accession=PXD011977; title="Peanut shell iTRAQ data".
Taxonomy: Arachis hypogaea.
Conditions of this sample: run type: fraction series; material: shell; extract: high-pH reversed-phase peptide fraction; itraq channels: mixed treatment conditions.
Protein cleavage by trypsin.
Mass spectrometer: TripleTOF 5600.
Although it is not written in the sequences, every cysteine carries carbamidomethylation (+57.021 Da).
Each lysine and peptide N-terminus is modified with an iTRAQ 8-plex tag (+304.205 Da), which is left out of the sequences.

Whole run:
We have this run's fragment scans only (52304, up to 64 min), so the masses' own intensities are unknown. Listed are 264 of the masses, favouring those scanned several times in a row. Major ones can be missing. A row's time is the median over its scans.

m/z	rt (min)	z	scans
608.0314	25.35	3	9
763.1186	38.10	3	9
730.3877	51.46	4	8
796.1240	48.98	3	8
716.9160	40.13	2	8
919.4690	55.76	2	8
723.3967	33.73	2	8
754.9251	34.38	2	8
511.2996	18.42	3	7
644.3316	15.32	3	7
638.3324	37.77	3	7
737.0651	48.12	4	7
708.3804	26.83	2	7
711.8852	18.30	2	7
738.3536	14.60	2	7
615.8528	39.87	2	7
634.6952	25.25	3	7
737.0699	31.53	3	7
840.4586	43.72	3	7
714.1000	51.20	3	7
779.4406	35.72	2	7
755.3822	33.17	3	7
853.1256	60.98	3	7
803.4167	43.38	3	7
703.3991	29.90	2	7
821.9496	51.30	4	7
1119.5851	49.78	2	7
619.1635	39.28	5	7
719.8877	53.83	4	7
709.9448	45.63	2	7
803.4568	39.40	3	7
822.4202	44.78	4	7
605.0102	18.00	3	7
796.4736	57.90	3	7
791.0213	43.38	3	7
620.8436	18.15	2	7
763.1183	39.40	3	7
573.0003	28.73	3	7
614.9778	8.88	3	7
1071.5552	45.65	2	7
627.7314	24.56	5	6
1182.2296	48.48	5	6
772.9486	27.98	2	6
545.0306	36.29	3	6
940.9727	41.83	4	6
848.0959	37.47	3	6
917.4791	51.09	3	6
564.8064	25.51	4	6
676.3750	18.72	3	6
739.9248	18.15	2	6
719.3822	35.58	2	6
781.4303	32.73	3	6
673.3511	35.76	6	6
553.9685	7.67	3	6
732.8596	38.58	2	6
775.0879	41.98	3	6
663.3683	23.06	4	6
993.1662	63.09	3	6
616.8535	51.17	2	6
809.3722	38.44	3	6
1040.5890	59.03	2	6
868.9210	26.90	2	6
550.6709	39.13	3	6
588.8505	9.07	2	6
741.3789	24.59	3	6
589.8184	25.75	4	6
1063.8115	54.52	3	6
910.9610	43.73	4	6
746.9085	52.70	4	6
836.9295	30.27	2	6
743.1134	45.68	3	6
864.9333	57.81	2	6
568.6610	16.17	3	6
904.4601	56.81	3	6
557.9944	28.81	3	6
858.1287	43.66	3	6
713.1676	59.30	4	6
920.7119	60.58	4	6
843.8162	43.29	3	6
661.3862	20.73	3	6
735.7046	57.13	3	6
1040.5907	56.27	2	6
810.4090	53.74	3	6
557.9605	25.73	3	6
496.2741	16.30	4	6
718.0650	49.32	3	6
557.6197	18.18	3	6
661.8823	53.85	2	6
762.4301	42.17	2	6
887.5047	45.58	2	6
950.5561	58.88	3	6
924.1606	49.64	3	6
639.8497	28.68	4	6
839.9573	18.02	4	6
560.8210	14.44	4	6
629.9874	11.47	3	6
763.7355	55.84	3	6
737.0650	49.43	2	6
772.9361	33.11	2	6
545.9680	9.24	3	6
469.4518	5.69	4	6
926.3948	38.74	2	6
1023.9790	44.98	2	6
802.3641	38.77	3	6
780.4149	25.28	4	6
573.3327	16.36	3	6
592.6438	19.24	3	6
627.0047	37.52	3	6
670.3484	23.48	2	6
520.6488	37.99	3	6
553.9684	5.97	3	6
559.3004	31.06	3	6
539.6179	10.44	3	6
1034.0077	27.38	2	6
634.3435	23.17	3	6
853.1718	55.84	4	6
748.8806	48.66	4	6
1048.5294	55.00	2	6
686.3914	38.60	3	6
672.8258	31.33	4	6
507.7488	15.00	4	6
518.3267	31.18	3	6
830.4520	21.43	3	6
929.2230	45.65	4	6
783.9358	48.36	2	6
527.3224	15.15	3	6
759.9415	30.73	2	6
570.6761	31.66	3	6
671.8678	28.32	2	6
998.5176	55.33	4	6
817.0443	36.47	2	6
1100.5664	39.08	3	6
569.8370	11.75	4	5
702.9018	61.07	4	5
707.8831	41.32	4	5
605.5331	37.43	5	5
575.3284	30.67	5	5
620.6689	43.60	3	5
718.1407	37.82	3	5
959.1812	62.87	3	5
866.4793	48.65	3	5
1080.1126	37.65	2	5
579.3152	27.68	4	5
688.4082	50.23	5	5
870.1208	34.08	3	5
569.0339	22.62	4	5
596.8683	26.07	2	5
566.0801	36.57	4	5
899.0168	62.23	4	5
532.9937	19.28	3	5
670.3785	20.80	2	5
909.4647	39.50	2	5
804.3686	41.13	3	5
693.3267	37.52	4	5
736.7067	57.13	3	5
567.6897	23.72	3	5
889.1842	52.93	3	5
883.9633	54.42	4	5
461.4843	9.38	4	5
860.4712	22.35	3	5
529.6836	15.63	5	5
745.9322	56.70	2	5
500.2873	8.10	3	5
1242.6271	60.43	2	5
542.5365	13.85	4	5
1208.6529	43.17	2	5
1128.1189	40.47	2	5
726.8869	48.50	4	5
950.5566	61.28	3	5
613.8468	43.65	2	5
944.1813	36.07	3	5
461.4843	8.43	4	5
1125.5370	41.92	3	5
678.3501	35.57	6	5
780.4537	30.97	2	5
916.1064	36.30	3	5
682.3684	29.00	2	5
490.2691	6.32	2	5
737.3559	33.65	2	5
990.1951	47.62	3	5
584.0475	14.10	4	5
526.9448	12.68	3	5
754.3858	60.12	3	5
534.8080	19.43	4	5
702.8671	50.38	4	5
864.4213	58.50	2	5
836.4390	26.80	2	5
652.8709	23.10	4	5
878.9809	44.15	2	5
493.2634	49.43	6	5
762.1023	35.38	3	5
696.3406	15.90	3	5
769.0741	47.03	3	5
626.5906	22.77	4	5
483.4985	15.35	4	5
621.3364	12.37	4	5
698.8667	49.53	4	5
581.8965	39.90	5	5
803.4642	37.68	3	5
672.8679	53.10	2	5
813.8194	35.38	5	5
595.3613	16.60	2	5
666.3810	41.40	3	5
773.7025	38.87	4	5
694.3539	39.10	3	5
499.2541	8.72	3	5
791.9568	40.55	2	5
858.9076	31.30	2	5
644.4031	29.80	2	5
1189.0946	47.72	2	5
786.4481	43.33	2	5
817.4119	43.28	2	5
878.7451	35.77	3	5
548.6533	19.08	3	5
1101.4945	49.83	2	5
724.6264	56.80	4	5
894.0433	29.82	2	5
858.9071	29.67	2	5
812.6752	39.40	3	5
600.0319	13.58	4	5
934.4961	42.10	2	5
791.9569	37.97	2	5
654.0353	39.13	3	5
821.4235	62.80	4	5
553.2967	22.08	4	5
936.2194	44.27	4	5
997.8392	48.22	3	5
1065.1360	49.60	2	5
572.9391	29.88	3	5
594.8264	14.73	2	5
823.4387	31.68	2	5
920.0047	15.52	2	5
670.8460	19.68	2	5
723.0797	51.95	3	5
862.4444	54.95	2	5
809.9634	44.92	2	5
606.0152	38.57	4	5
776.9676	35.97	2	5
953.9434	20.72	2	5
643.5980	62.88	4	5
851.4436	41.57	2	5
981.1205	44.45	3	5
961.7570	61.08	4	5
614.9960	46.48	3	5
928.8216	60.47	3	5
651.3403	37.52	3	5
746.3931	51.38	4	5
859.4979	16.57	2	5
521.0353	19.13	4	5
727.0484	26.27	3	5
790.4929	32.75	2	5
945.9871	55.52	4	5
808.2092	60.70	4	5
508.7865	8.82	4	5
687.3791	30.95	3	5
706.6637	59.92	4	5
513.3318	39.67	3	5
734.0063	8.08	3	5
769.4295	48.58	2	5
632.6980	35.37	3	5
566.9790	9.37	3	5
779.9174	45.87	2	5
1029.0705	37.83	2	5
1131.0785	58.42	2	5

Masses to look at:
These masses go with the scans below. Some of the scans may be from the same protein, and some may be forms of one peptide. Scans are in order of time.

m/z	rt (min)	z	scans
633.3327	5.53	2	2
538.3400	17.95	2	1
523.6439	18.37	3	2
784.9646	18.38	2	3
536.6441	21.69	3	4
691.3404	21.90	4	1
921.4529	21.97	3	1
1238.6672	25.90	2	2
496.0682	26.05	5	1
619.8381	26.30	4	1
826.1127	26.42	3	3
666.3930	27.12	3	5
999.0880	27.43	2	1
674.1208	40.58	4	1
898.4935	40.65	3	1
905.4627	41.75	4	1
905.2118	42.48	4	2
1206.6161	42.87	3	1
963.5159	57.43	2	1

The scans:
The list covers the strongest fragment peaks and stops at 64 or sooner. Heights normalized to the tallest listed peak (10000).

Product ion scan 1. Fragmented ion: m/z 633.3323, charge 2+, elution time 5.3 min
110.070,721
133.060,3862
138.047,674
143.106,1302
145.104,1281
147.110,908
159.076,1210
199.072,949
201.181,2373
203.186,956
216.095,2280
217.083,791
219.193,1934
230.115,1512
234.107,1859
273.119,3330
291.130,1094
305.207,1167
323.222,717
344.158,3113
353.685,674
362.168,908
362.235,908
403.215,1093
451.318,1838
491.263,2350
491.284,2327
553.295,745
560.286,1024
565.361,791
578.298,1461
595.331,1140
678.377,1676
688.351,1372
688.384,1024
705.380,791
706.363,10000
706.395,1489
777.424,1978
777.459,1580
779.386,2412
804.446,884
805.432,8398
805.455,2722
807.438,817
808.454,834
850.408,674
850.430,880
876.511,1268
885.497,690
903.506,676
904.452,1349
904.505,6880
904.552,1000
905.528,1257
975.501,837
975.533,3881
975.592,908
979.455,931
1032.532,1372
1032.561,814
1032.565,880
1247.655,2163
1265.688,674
Match: GESQVVAGTN - near certain
Ions assigned: y1 (133.06), y2 (234.11), y3 (291.13), y4 (362.17), y7 (688.35), y9 (904.45), b1 (362.24), b2 (491.28), b3 (578.30), b4 (706.36), b5 (805.43), b6 (904.51), b7 (975.53), b8 (1032.56), y2-H2O (216.10), y2-NH3 (217.08), y3-H2O (273.12), y4-H2O (344.16), a6 (876.51), int GT (159.08), int AGT (230.12)

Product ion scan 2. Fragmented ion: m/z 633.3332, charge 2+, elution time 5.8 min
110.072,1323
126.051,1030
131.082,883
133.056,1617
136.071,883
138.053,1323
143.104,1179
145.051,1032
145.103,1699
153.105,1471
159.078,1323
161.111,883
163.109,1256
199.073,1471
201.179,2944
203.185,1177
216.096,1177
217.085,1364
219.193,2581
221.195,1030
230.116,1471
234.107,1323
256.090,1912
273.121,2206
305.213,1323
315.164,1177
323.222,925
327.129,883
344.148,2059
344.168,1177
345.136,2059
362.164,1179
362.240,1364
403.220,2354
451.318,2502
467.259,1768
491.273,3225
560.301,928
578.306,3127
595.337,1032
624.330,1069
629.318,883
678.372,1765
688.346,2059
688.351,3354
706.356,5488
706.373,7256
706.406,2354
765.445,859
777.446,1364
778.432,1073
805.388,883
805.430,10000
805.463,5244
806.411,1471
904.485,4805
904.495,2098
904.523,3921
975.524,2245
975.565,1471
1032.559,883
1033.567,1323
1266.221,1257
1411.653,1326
The same precursor as scan 1 and at about the same time. The peaks in common include scan 1's b4, b5, b6, b7, b8, y2, y4 and y7.
Match: GESQVVAGTN - near certain
Ions assigned: y2 (234.11), y4 (362.16), y6 (560.30), y7 (688.35), b2 (491.27), b3 (578.31), b4 (706.37), b5 (805.43), b6 (904.50), b7 (975.52), b8 (1032.56), y2-H2O (216.10), y2-NH3 (217.09), y3-H2O (273.12), y4-H2O (344.15), y4-NH3 (345.14), a4 (678.37), parent-H2O++ (624.33), int SQV (315.16), tag ion (305.21)

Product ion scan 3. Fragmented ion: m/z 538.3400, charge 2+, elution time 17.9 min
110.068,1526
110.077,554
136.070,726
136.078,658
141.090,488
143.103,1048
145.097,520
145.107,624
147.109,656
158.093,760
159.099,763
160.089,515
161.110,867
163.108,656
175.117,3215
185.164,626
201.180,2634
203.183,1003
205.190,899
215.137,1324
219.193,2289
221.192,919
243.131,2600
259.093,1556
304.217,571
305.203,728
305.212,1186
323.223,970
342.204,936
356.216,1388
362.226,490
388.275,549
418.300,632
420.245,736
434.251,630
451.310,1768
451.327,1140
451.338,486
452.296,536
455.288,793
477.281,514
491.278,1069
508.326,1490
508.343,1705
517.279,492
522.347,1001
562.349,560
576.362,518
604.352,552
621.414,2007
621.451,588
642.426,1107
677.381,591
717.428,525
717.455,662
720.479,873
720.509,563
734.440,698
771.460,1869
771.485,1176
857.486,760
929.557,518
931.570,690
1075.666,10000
Match: EGIIALR - very likely
Ions assigned: y1 (175.12), y6 (642.43), b1 (434.25), b2 (491.28), b3 (604.35), b4 (717.46), y1-NH3 (158.09), y4-NH3 (455.29), a3 (576.36), parent (1075.67), tag ion (305.21)

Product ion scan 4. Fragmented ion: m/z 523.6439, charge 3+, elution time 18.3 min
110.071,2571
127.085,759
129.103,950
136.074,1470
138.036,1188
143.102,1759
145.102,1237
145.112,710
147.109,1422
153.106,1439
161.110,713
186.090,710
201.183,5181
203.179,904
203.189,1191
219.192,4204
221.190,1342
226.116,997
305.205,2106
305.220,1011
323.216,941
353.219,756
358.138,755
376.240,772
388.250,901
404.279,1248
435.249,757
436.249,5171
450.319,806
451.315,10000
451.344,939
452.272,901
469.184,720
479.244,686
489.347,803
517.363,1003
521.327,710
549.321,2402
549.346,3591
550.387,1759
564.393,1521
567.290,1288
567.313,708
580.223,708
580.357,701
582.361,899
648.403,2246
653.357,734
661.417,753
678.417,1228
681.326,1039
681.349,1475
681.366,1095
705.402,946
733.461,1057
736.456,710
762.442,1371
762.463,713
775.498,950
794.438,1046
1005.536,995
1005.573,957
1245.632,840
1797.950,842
Match: MLVGGAGDIK - near certain
Ions assigned: y1 (451.32), y2 (564.39), y4 (736.46), b1 (436.25), b2 (549.35), b3 (648.40), b5 (762.44), b8 (1005.54), y3-H2O (661.42), y7-H2O++ (452.27)

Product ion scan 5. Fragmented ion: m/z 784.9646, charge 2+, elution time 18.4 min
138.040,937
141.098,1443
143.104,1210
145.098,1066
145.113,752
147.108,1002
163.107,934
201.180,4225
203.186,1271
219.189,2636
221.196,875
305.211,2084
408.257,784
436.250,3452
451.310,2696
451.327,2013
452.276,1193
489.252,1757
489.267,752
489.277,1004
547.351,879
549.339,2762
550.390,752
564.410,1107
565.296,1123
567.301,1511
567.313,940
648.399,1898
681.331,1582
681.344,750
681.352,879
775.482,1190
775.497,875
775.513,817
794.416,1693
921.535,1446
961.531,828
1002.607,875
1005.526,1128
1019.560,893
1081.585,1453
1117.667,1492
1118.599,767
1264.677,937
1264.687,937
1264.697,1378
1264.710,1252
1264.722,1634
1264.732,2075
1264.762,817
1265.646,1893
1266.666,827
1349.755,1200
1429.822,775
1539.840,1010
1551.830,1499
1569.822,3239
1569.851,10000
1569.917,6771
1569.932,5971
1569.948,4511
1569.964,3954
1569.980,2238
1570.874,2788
The same neutral mass as scan 4, at another charge and at about the same time. The peaks in common include that scan's b1, b2, b3, b8 and y1.
Match: MLVGGAGDIK - very likely
Ions assigned: y1 (451.33), y2 (564.41), y7 (921.54), b1 (436.25), b2 (549.34), b3 (648.40), b8 (1005.53), b9 (1118.60), y8-H2O (1002.61), a1 (408.26), tag ion (305.21)

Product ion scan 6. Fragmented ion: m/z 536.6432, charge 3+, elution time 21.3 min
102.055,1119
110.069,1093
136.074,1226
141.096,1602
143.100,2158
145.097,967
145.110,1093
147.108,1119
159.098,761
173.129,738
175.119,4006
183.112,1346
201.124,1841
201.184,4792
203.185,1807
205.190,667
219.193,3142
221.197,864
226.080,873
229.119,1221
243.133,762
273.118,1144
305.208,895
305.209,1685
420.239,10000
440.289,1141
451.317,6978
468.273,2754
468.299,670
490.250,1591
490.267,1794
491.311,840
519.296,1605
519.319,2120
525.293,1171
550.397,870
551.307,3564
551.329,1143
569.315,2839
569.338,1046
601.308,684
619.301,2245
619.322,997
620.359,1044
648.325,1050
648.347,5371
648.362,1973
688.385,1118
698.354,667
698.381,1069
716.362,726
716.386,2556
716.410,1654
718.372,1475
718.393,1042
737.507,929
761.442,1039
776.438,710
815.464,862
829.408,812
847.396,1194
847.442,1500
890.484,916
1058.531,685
Match: YTFVENVK - near certain
Ions assigned: y1 (451.32), y2 (550.40), b1 (468.27), b2 (569.32), b3 (716.39), b4 (815.46), b6 (1058.53), y4-NH3 (776.44), b2-H2O (551.31), b3-H2O (698.38), a1 (440.29), a3 (688.39), Imm-E (102.06), Imm-Y (136.07), tag ion (305.21)

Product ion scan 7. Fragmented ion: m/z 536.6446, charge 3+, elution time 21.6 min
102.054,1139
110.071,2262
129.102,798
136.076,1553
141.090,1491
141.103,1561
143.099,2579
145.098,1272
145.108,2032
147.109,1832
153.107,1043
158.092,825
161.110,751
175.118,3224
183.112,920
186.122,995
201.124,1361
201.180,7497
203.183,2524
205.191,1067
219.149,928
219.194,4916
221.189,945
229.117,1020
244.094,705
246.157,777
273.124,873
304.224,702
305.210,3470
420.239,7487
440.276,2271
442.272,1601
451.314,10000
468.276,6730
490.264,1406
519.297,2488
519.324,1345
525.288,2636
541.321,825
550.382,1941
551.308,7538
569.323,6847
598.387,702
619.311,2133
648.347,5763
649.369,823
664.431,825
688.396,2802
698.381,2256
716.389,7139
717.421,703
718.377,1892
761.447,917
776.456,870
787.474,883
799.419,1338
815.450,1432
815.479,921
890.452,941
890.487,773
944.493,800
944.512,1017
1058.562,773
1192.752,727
The same precursor as scan 6 and at about the same time. Recurring here: that scan's b1, b2, b3, b4 and y1.
Match: YTFVENVK - near certain
Ions assigned: y1 (451.31), y2 (550.38), y3 (664.43), b1 (468.28), b2 (569.32), b3 (716.39), b4 (815.45), b5 (944.51), b6 (1058.56), y4-NH3 (776.46), b2-H2O (551.31), b3-H2O (698.38), a1 (440.28), a2 (541.32), a3 (688.40), Imm-E (102.05), Imm-Y (136.08), tag ion (305.21)

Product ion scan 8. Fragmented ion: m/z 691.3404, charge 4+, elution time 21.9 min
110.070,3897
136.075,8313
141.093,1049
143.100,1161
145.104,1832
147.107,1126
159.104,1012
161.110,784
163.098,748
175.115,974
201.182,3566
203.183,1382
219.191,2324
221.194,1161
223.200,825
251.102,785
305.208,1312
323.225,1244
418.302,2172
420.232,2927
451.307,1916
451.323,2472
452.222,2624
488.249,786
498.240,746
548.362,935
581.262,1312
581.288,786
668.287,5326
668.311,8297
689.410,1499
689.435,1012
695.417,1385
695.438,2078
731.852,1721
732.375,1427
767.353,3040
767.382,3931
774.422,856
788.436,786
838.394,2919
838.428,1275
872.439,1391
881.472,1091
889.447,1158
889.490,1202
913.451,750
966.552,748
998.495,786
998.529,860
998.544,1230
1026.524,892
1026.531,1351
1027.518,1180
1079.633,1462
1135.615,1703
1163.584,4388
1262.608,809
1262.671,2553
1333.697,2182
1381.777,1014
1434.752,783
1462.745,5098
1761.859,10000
Match: DLQNNHHVAEIADYAVSEYNR - near certain
Ions assigned: y3 (452.22), y4 (581.26), y5 (668.31), y6 (767.38), y7 (838.39), b1 (420.23), b6 (1026.52), b7 (1163.58), b8 (1262.67), b9 (1333.70), b10 (1462.75), b10+++ (488.25), b13 (1761.86), b15++ (998.50), b5-NH3 (872.44), a6 (998.53), Imm-H (110.07), Imm-Y (136.08)

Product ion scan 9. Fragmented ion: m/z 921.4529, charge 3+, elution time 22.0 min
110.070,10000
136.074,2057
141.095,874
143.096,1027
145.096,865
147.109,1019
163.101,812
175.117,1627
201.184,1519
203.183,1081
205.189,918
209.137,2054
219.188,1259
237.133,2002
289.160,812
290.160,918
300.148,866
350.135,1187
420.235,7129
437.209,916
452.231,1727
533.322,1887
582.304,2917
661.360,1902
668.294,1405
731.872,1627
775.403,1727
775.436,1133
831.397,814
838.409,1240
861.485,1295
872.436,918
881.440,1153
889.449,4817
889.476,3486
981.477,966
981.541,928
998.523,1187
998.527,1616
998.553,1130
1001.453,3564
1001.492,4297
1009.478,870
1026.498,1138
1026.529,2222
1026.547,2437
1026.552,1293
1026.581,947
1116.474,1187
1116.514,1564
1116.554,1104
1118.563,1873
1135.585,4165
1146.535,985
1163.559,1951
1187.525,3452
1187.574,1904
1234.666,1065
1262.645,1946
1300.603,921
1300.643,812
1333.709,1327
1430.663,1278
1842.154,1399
Same neutral mass as scan 8, in a different charge state and at about the same time. Recurring here: that scan's b1, b6, b8, b9, y3 and y7.
Match: DLQNNHHVAEIADYAVSEYNR - near certain
Ions assigned: y1 (175.12), y2 (289.16), y3 (452.23), y5 (668.29), y7 (838.41), y8 (1001.45), y9 (1116.51), y10 (1187.53), y11 (1300.60), b1 (420.24), b2 (533.32), b4 (775.44), b5 (889.48), b6 (1026.53), b7++ (582.30), b8 (1262.65), b9 (1333.71), b10++ (731.87), b13++ (881.44), y20-NH3++ (1163.56), b5-NH3 (872.44), a6 (998.53), int HV-CO (209.14), int HV (237.13), int ADY (350.14), Imm-H (110.07), Imm-Y (136.07)

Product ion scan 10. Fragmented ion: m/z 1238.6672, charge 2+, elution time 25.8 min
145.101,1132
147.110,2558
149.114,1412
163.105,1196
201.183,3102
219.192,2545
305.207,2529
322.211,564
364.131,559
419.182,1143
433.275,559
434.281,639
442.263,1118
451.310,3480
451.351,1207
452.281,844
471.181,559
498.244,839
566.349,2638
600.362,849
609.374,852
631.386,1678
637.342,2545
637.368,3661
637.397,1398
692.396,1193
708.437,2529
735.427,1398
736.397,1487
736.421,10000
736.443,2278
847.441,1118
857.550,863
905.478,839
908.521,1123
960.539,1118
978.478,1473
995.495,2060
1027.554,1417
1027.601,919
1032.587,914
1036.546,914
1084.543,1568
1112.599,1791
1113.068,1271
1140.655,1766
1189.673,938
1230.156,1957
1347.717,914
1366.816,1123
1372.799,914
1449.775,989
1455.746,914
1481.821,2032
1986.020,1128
Match: FNAVPGHILIDQGEDDK - near certain
Ions assigned: y1 (451.31), y2 (566.35), y6 (995.50), y10 (1449.78), b1 (452.28), b3 (637.37), b4 (736.42), b7 (1027.55), b8 (1140.66), b10 (1366.82), b11 (1481.82), y6-NH3 (978.48), a3 (609.37), a4 (708.44), parent-NH3++ (1230.16)

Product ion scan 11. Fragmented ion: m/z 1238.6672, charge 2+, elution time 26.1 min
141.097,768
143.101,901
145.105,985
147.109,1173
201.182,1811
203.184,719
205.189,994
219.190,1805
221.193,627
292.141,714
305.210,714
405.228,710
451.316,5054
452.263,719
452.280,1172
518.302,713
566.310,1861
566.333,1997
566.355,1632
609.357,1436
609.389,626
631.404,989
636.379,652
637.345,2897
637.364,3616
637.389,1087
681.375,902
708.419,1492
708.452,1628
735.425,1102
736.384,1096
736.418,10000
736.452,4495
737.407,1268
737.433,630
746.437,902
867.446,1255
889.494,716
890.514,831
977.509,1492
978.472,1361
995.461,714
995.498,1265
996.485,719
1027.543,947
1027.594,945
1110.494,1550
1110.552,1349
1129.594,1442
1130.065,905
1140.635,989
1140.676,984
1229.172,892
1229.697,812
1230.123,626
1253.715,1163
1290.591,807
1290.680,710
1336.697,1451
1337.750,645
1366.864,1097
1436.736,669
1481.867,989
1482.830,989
The same precursor as scan 10 and at about the same time. Shared peaks include that scan's b1, b3, b4, b7, b8, y1, y2 and y6.
Match: FNAVPGHILIDQGEDDK - near certain
Ions assigned: y1 (451.32), y2 (566.36), y3 (681.38), y5 (867.45), y6 (995.50), y9 (1336.70), b1 (452.28), b2 (566.33), b3 (637.36), b4 (736.42), b6 (890.51), b7 (1027.54), b8 (1140.64), b9 (1253.72), b11 (1481.87), y6-NH3 (978.47), b14-H2O++ (889.49), a3 (609.36), int PGH (292.14), int PGHI (405.23)

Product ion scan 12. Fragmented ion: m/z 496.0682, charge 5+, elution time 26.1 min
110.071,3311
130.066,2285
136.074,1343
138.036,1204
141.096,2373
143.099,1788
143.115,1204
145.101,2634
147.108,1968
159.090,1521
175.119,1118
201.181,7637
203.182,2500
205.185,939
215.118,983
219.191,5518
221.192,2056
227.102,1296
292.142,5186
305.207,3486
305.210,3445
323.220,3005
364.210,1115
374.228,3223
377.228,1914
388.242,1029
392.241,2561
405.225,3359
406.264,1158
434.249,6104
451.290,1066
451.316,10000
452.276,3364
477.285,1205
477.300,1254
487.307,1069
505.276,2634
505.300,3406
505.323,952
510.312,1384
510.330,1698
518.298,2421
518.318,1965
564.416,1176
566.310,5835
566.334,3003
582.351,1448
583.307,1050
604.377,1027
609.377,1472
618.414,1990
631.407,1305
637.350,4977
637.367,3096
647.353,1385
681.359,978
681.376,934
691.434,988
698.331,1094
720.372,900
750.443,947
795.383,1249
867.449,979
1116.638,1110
Same neutral mass as scan 10, in a different charge state and at about the same time. The peaks in common include that scan's b1, b3 and y1.
Match: FNAVPGHILIDQGEDDK - very likely
Ions assigned: y1 (451.32), y3 (681.38), y5 (867.45), b1 (452.28), b2 (566.33), b3 (637.37), b7-H2O++ (505.28), a3 (609.38), Imm-H (110.07)

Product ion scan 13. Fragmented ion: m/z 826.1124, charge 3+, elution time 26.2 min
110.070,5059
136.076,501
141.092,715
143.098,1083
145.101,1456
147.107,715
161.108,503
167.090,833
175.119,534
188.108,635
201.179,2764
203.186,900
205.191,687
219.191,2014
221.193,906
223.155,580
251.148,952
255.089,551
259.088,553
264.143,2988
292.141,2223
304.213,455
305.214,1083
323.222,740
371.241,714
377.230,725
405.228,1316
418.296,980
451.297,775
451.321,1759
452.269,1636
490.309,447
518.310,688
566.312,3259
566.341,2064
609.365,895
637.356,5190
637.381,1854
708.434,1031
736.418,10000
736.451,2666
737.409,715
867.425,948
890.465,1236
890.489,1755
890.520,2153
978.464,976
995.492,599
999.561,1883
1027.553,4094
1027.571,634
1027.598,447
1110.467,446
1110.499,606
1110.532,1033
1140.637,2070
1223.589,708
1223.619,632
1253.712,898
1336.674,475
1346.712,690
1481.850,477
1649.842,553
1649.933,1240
The same neutral mass as scan 10, in a different charge state and at about the same time. The peaks in common include scan 10's b3, b4, b7, b8, b11, y1, y2 and y6.
Match: FNAVPGHILIDQGEDDK - near certain
Ions assigned: y1 (451.32), y2 (566.34), y5 (867.43), y6 (995.49), y7 (1110.53), y8 (1223.62), y9 (1336.67), b1 (452.27), b2 (566.31), b3 (637.36), b4 (736.42), b6 (890.49), b7 (1027.57), b8 (1140.64), b9 (1253.71), b11 (1481.85), y6-NH3 (978.46), a3 (609.37), a4 (708.43), a7 (999.56), Imm-H (110.07)

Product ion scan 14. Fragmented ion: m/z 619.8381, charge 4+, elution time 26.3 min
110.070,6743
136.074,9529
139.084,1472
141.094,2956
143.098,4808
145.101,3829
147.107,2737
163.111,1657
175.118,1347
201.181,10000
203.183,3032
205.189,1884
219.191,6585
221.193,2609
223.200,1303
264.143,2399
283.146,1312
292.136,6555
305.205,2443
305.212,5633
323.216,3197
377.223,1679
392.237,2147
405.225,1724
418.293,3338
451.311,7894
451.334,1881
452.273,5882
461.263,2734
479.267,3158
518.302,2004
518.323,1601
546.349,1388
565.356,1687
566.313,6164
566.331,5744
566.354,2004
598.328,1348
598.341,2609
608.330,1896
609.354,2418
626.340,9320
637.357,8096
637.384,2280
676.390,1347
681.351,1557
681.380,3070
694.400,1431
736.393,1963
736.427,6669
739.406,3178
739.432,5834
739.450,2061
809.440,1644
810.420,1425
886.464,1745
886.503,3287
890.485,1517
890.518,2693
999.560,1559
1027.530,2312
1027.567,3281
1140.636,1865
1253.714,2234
Same neutral mass as scan 10, at another charge. The peaks in common include scan 10's b1, b3, b4, b7, b8, y1 and y2.
Match: FNAVPGHILIDQGEDDK - near certain
Ions assigned: y1 (451.31), y2 (566.35), y3 (681.38), y4 (810.42), b1 (452.27), b2 (566.33), b3 (637.36), b4 (736.43), b6 (890.52), b7 (1027.57), b8 (1140.64), b9 (1253.71), int PGHI (405.23), Imm-H (110.07), tag ion (305.21)

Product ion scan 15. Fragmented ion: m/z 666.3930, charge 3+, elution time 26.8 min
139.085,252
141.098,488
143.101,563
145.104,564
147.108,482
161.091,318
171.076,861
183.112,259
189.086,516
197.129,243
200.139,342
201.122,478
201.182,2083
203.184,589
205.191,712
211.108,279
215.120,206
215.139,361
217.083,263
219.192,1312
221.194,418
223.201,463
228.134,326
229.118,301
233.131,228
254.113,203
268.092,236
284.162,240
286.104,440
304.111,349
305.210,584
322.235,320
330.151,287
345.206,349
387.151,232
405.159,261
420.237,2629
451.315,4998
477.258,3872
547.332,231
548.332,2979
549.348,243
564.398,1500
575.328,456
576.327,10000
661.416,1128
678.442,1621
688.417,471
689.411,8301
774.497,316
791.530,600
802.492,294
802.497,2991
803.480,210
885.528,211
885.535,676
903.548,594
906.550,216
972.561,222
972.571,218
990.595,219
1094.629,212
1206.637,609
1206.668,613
Match: DGVILTSTDLNIK - near certain
Ions assigned: y1 (451.32), y2 (564.40), y3 (678.44), y4 (791.53), y5 (906.55), y7 (1094.63), b1 (420.24), b2 (477.26), b3 (576.33), b4 (689.41), b5 (802.50), b6 (903.55), b9 (1206.64), y3-NH3 (661.42), y4-NH3 (774.50), b6-H2O (885.54), b7-H2O (972.57), a3 (548.33), int TS-CO (161.09), int TS-H2O (171.08), int TS (189.09), int LT-H2O (197.13), int LN-CO (200.14), int DL-CO (201.12), int LT (215.14), int TD (217.08), int LN (228.13), int DL (229.12), int STD-H2O (286.10), int STD (304.11), int TSTD (405.16), tag ion (305.21)

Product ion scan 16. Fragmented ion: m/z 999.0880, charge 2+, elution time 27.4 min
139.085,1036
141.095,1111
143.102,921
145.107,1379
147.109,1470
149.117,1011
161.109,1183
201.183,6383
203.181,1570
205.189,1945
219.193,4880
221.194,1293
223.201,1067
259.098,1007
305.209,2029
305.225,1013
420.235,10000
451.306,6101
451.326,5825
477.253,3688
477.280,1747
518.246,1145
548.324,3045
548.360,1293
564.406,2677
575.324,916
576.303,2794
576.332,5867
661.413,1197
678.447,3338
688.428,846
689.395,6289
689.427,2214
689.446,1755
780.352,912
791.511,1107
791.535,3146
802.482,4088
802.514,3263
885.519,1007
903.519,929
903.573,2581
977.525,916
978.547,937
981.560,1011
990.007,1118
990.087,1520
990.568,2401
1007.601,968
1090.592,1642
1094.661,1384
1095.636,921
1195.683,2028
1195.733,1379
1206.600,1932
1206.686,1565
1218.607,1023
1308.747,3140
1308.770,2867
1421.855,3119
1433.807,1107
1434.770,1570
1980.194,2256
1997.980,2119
The same neutral mass as scan 15, in a different charge state. Recurring here: that scan's b1, b2, b3, b5, y1, y2, y3 and y4.
Match: DGVILTSTDLNIK - near certain
Ions assigned: y1 (451.33), y2 (564.41), y3 (678.45), y4 (791.54), y6 (1007.60), y8 (1195.68), y9 (1308.77), y10 (1421.86), b1 (420.24), b2 (477.25), b3 (576.33), b5 (802.48), b7 (990.57), b11 (1433.81), y3-NH3 (661.41), b6-H2O (885.52), a3 (548.32), parent-H2O++ (990.09)

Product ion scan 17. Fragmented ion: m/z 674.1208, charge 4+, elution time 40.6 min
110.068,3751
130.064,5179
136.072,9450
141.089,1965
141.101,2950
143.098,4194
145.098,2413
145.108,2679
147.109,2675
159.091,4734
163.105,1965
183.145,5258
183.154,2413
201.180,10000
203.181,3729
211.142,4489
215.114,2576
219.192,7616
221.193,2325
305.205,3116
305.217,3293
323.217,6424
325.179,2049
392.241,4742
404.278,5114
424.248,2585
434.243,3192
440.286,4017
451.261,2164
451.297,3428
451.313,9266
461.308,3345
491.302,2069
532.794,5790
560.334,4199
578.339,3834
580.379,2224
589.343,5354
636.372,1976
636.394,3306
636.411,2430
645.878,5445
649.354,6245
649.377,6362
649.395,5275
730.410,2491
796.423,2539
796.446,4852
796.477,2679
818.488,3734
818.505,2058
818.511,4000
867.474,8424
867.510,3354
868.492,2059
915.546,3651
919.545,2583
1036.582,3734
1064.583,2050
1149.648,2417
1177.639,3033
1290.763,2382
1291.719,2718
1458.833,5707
Match: SVSAFAPIVNPINCPWGQK - very likely
Ions assigned: y1 (451.31), y3 (636.39), b1 (392.24), b2 (491.30), b3 (578.34), b4 (649.38), b5 (796.45), b6 (867.47), b3-H2O (560.33), int PIVN (424.25), Imm-W (159.09)

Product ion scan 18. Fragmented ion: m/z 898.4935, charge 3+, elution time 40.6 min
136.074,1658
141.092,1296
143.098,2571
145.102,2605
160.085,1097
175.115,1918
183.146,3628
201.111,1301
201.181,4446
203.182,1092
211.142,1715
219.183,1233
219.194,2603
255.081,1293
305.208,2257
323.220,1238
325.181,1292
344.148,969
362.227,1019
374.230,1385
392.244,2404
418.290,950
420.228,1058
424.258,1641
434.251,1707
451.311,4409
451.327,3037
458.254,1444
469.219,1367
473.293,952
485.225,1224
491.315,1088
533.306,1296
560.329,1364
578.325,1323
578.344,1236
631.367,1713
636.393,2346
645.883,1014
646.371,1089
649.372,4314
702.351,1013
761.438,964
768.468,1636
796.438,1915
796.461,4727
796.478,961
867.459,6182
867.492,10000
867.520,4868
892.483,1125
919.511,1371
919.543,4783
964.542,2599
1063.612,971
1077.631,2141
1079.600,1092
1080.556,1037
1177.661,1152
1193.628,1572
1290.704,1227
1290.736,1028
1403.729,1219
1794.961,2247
The same neutral mass as scan 17, at another charge and at about the same time. Recurring here: scan 17's b1, b2, b3, b4, b5, b6, y1 and y3.
Match: SVSAFAPIVNPINCPWGQK - near certain
Ions assigned: y1 (451.31), y3 (636.39), y5 (919.54), y7 (1193.63), y9 (1403.73), b1 (392.24), b2 (491.32), b3 (578.34), b4 (649.37), b5 (796.46), b6 (867.49), b7 (964.54), b8 (1077.63), b10 (1290.74), b3-H2O (560.33), b4-H2O (631.37), parent-H2O+++ (892.48), int PIVN (424.26), int PWGQ (469.22)

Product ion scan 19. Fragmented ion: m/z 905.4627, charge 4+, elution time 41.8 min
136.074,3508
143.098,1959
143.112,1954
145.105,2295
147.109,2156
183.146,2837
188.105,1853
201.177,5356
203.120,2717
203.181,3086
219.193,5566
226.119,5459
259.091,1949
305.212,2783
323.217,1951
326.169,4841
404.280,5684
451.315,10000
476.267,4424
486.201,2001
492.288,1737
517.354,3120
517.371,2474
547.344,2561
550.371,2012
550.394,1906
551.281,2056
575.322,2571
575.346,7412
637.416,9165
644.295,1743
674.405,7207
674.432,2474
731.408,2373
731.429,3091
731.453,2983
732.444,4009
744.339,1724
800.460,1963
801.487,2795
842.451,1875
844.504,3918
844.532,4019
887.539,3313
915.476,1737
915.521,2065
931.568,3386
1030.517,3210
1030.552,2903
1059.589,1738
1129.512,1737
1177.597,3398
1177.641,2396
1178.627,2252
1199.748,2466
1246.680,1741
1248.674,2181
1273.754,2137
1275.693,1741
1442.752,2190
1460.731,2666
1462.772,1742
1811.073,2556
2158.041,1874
Match: GNVVGLSQNTGEPIDPQMEGIFDN(deam)YSVK picked at isotope +1 - likely; GNVVGLSQN(deam)TGEPIDPQMEGIFDN(deam)YSVK - long shot
Either deamidation, or the instrument picked a heavier isotope.
Ions assigned, taking the likeliest candidate: y1 (451.32), y2 (550.39), y3 (637.42), y5 (915.52), y6 (1030.55), y7 (1177.60), y16 (2158.04), b3 (575.35), b4 (674.41), b5 (731.43), b6 (844.53), b7 (931.57), b8 (1059.59), b12-H2O (1442.75), a3 (547.34), int PID (326.17), int PQME (486.20), int PIDPQ (551.28), Imm-Y (136.07), tag ion (305.21)

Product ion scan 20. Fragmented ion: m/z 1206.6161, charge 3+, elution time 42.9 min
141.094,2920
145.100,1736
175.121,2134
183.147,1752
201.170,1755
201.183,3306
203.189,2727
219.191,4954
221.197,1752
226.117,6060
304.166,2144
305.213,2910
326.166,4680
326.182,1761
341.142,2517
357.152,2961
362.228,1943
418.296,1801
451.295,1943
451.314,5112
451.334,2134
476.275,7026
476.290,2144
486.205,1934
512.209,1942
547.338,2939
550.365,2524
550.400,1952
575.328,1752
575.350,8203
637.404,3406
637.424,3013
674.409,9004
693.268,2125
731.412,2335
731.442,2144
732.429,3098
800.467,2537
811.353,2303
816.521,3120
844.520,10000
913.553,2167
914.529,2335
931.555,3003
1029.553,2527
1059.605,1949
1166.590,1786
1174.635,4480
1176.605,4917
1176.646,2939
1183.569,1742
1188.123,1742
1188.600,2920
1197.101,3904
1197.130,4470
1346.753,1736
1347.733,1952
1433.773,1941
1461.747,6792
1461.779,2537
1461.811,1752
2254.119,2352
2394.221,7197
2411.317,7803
Match: GNVVGLSQN(deam)TGEPIDPQMEGIFDNYSVK - very likely
Ions assigned: y1 (451.31), y3 (637.42), y4 (800.47), y5 (914.53), y6 (1029.55), y7 (1176.61), y9 (1346.75), b1 (362.23), b2 (476.28), b3 (575.35), b4 (674.41), b5 (731.44), b6 (844.52), b7 (931.56), b8 (1059.61), b9 (1174.64), b12 (1461.75), b7-H2O (913.55), b19-H2O (2254.12), a6 (816.52), tag ion (305.21)

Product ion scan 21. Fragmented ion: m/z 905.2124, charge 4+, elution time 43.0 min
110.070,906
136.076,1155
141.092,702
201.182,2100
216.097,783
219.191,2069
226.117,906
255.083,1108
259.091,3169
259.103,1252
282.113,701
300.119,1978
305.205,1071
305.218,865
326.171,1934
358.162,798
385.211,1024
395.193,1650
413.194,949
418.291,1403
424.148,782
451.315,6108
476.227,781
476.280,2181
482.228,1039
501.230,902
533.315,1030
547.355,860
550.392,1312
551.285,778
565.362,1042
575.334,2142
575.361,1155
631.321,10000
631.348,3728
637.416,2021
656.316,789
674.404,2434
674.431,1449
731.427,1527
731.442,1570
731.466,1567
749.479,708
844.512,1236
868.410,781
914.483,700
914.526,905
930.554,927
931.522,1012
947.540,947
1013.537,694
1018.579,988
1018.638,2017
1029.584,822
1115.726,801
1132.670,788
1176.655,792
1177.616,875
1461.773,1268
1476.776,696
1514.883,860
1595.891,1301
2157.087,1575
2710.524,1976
Match: GNVVGLSQN(deam)TGEPIDPQMEGIFDNYSVK - toss-up; GNVVGLSQNTGEPIDPQMEGIFDNYSVK picked at isotope +1 - long shot; GNVVGLSQ(deam)NTGEPIDPQMEGIFDNYSVK - long shot; GNVVGLSQNTGEPIDPQMEGIFDN(deam)YSVK - long shot
Ions assigned, taking the likeliest candidate: y1 (451.32), y2 (550.39), y3 (637.42), y5 (914.53), y16 (2157.09), b2 (476.28), b3 (575.33), b4 (674.40), b5 (731.44), b6 (844.51), b12 (1461.77), a3 (547.36), int PID (326.17), int PIDPQ (551.29), Imm-Y (136.08)

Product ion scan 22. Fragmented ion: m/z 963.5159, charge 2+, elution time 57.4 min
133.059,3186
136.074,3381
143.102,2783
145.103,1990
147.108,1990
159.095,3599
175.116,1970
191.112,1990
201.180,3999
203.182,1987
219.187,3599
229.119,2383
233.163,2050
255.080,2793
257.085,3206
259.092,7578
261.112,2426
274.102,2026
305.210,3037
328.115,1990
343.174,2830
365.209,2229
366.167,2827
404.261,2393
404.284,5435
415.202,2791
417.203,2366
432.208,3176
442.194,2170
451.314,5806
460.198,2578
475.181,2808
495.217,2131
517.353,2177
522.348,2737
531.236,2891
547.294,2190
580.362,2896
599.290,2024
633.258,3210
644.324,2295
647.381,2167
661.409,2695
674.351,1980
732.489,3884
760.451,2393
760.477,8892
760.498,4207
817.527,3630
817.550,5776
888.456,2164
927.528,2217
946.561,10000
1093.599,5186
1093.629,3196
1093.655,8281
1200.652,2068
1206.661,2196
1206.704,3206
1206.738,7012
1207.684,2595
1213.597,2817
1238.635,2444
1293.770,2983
Match: VLSGVWFISTDGVAGN - near certain
Ions assigned: y1 (133.06), y3 (261.11), y5 (417.20), b1 (404.28), b2 (517.35), b4 (661.41), b5 (760.48), b6 (946.56), b7 (1093.63), b8 (1206.70), tag ion (305.21)

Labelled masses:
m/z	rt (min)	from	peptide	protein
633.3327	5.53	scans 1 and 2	GESQVVAGTN	Cystatin domain-containing protein (A0A444ZCY5)
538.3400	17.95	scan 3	EGIIALR	T-complex protein 1 subunit zeta (A0A445D9Y2)
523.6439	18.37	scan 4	MLVGGAGDIK	T-complex protein 1 subunit zeta (A0A445D9Y2)
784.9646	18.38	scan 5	MLVGGAGDIK	T-complex protein 1 subunit zeta (A0A445D9Y2)
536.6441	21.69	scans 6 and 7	YTFVENVK	T-complex protein 1 subunit zeta (A0A445D9Y2)
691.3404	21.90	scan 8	DLQNNHHVAEIADYAVSEYNR	Cystatin domain-containing protein (A0A444ZCY5)
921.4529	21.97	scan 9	DLQNNHHVAEIADYAVSEYNR	Cystatin domain-containing protein (A0A444ZCY5)
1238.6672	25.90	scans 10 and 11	FNAVPGHILIDQGEDDK	S-formylglutathione hydrolase (A0A445CLS5)
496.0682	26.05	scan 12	FNAVPGHILIDQGEDDK	S-formylglutathione hydrolase (A0A445CLS5)
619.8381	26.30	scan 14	FNAVPGHILIDQGEDDK	S-formylglutathione hydrolase (A0A445CLS5)
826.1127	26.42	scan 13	FNAVPGHILIDQGEDDK	S-formylglutathione hydrolase (A0A445CLS5)
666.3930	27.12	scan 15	DGVILTSTDLNIK	Uncharacterized protein (A0A445D4A2)
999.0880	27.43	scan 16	DGVILTSTDLNIK	Uncharacterized protein (A0A445D4A2)
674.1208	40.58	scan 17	SVSAFAPIVNPINCPWGQK	S-formylglutathione hydrolase (A0A445CLS5)
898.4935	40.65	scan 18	SVSAFAPIVNPINCPWGQK	S-formylglutathione hydrolase (A0A445CLS5)
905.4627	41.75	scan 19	GNVVGLSQNTGEPIDPQMEGIFDN(deam)YSVK picked at isotope +1 (uncertain)	T-complex protein 1 subunit zeta (A0A445D9Y2), if the peptide is right
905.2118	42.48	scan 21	GNVVGLSQN(deam)TGEPIDPQMEGIFDNYSVK (only a guess)	T-complex protein 1 subunit zeta (A0A445D9Y2), if the peptide is right
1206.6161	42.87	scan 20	GNVVGLSQN(deam)TGEPIDPQMEGIFDNYSVK	T-complex protein 1 subunit zeta (A0A445D9Y2)
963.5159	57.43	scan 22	VLSGVWFISTDGVAGN	Uncharacterized protein (A0A445D4A2)

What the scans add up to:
- Scans 1, 2, 8 and 9: 2 peptides of Cystatin domain-containing protein (Ahy_B04g069555, A0A444ZCY5). These scans cover residues 35-55 and 69-78 of its 465 residues.
- Scans 3, 4, 5, 6, 7 and 20: 4 peptides of T-complex protein 1 subunit zeta (Ahy_A04g017088, A0A445D9Y2). These scans cover residues 45-54, 311-317, 363-370 and 507-534 of its 565 residues. Scans 19 and 21 may belong here too.
- Scans 10, 11, 12, 13, 14, 17 and 18: 2 peptides of S-formylglutathione hydrolase (Ahy_A06g026813, A0A445CLS5). These scans cover residues 173-191 and 216-232 of its 287 residues.
- Scans 15, 16 and 22: 2 peptides of Uncharacterized protein (Ahy_A05g023619, A0A445D4A2). These scans cover residues 92-104 and 122-137 of its 202 residues.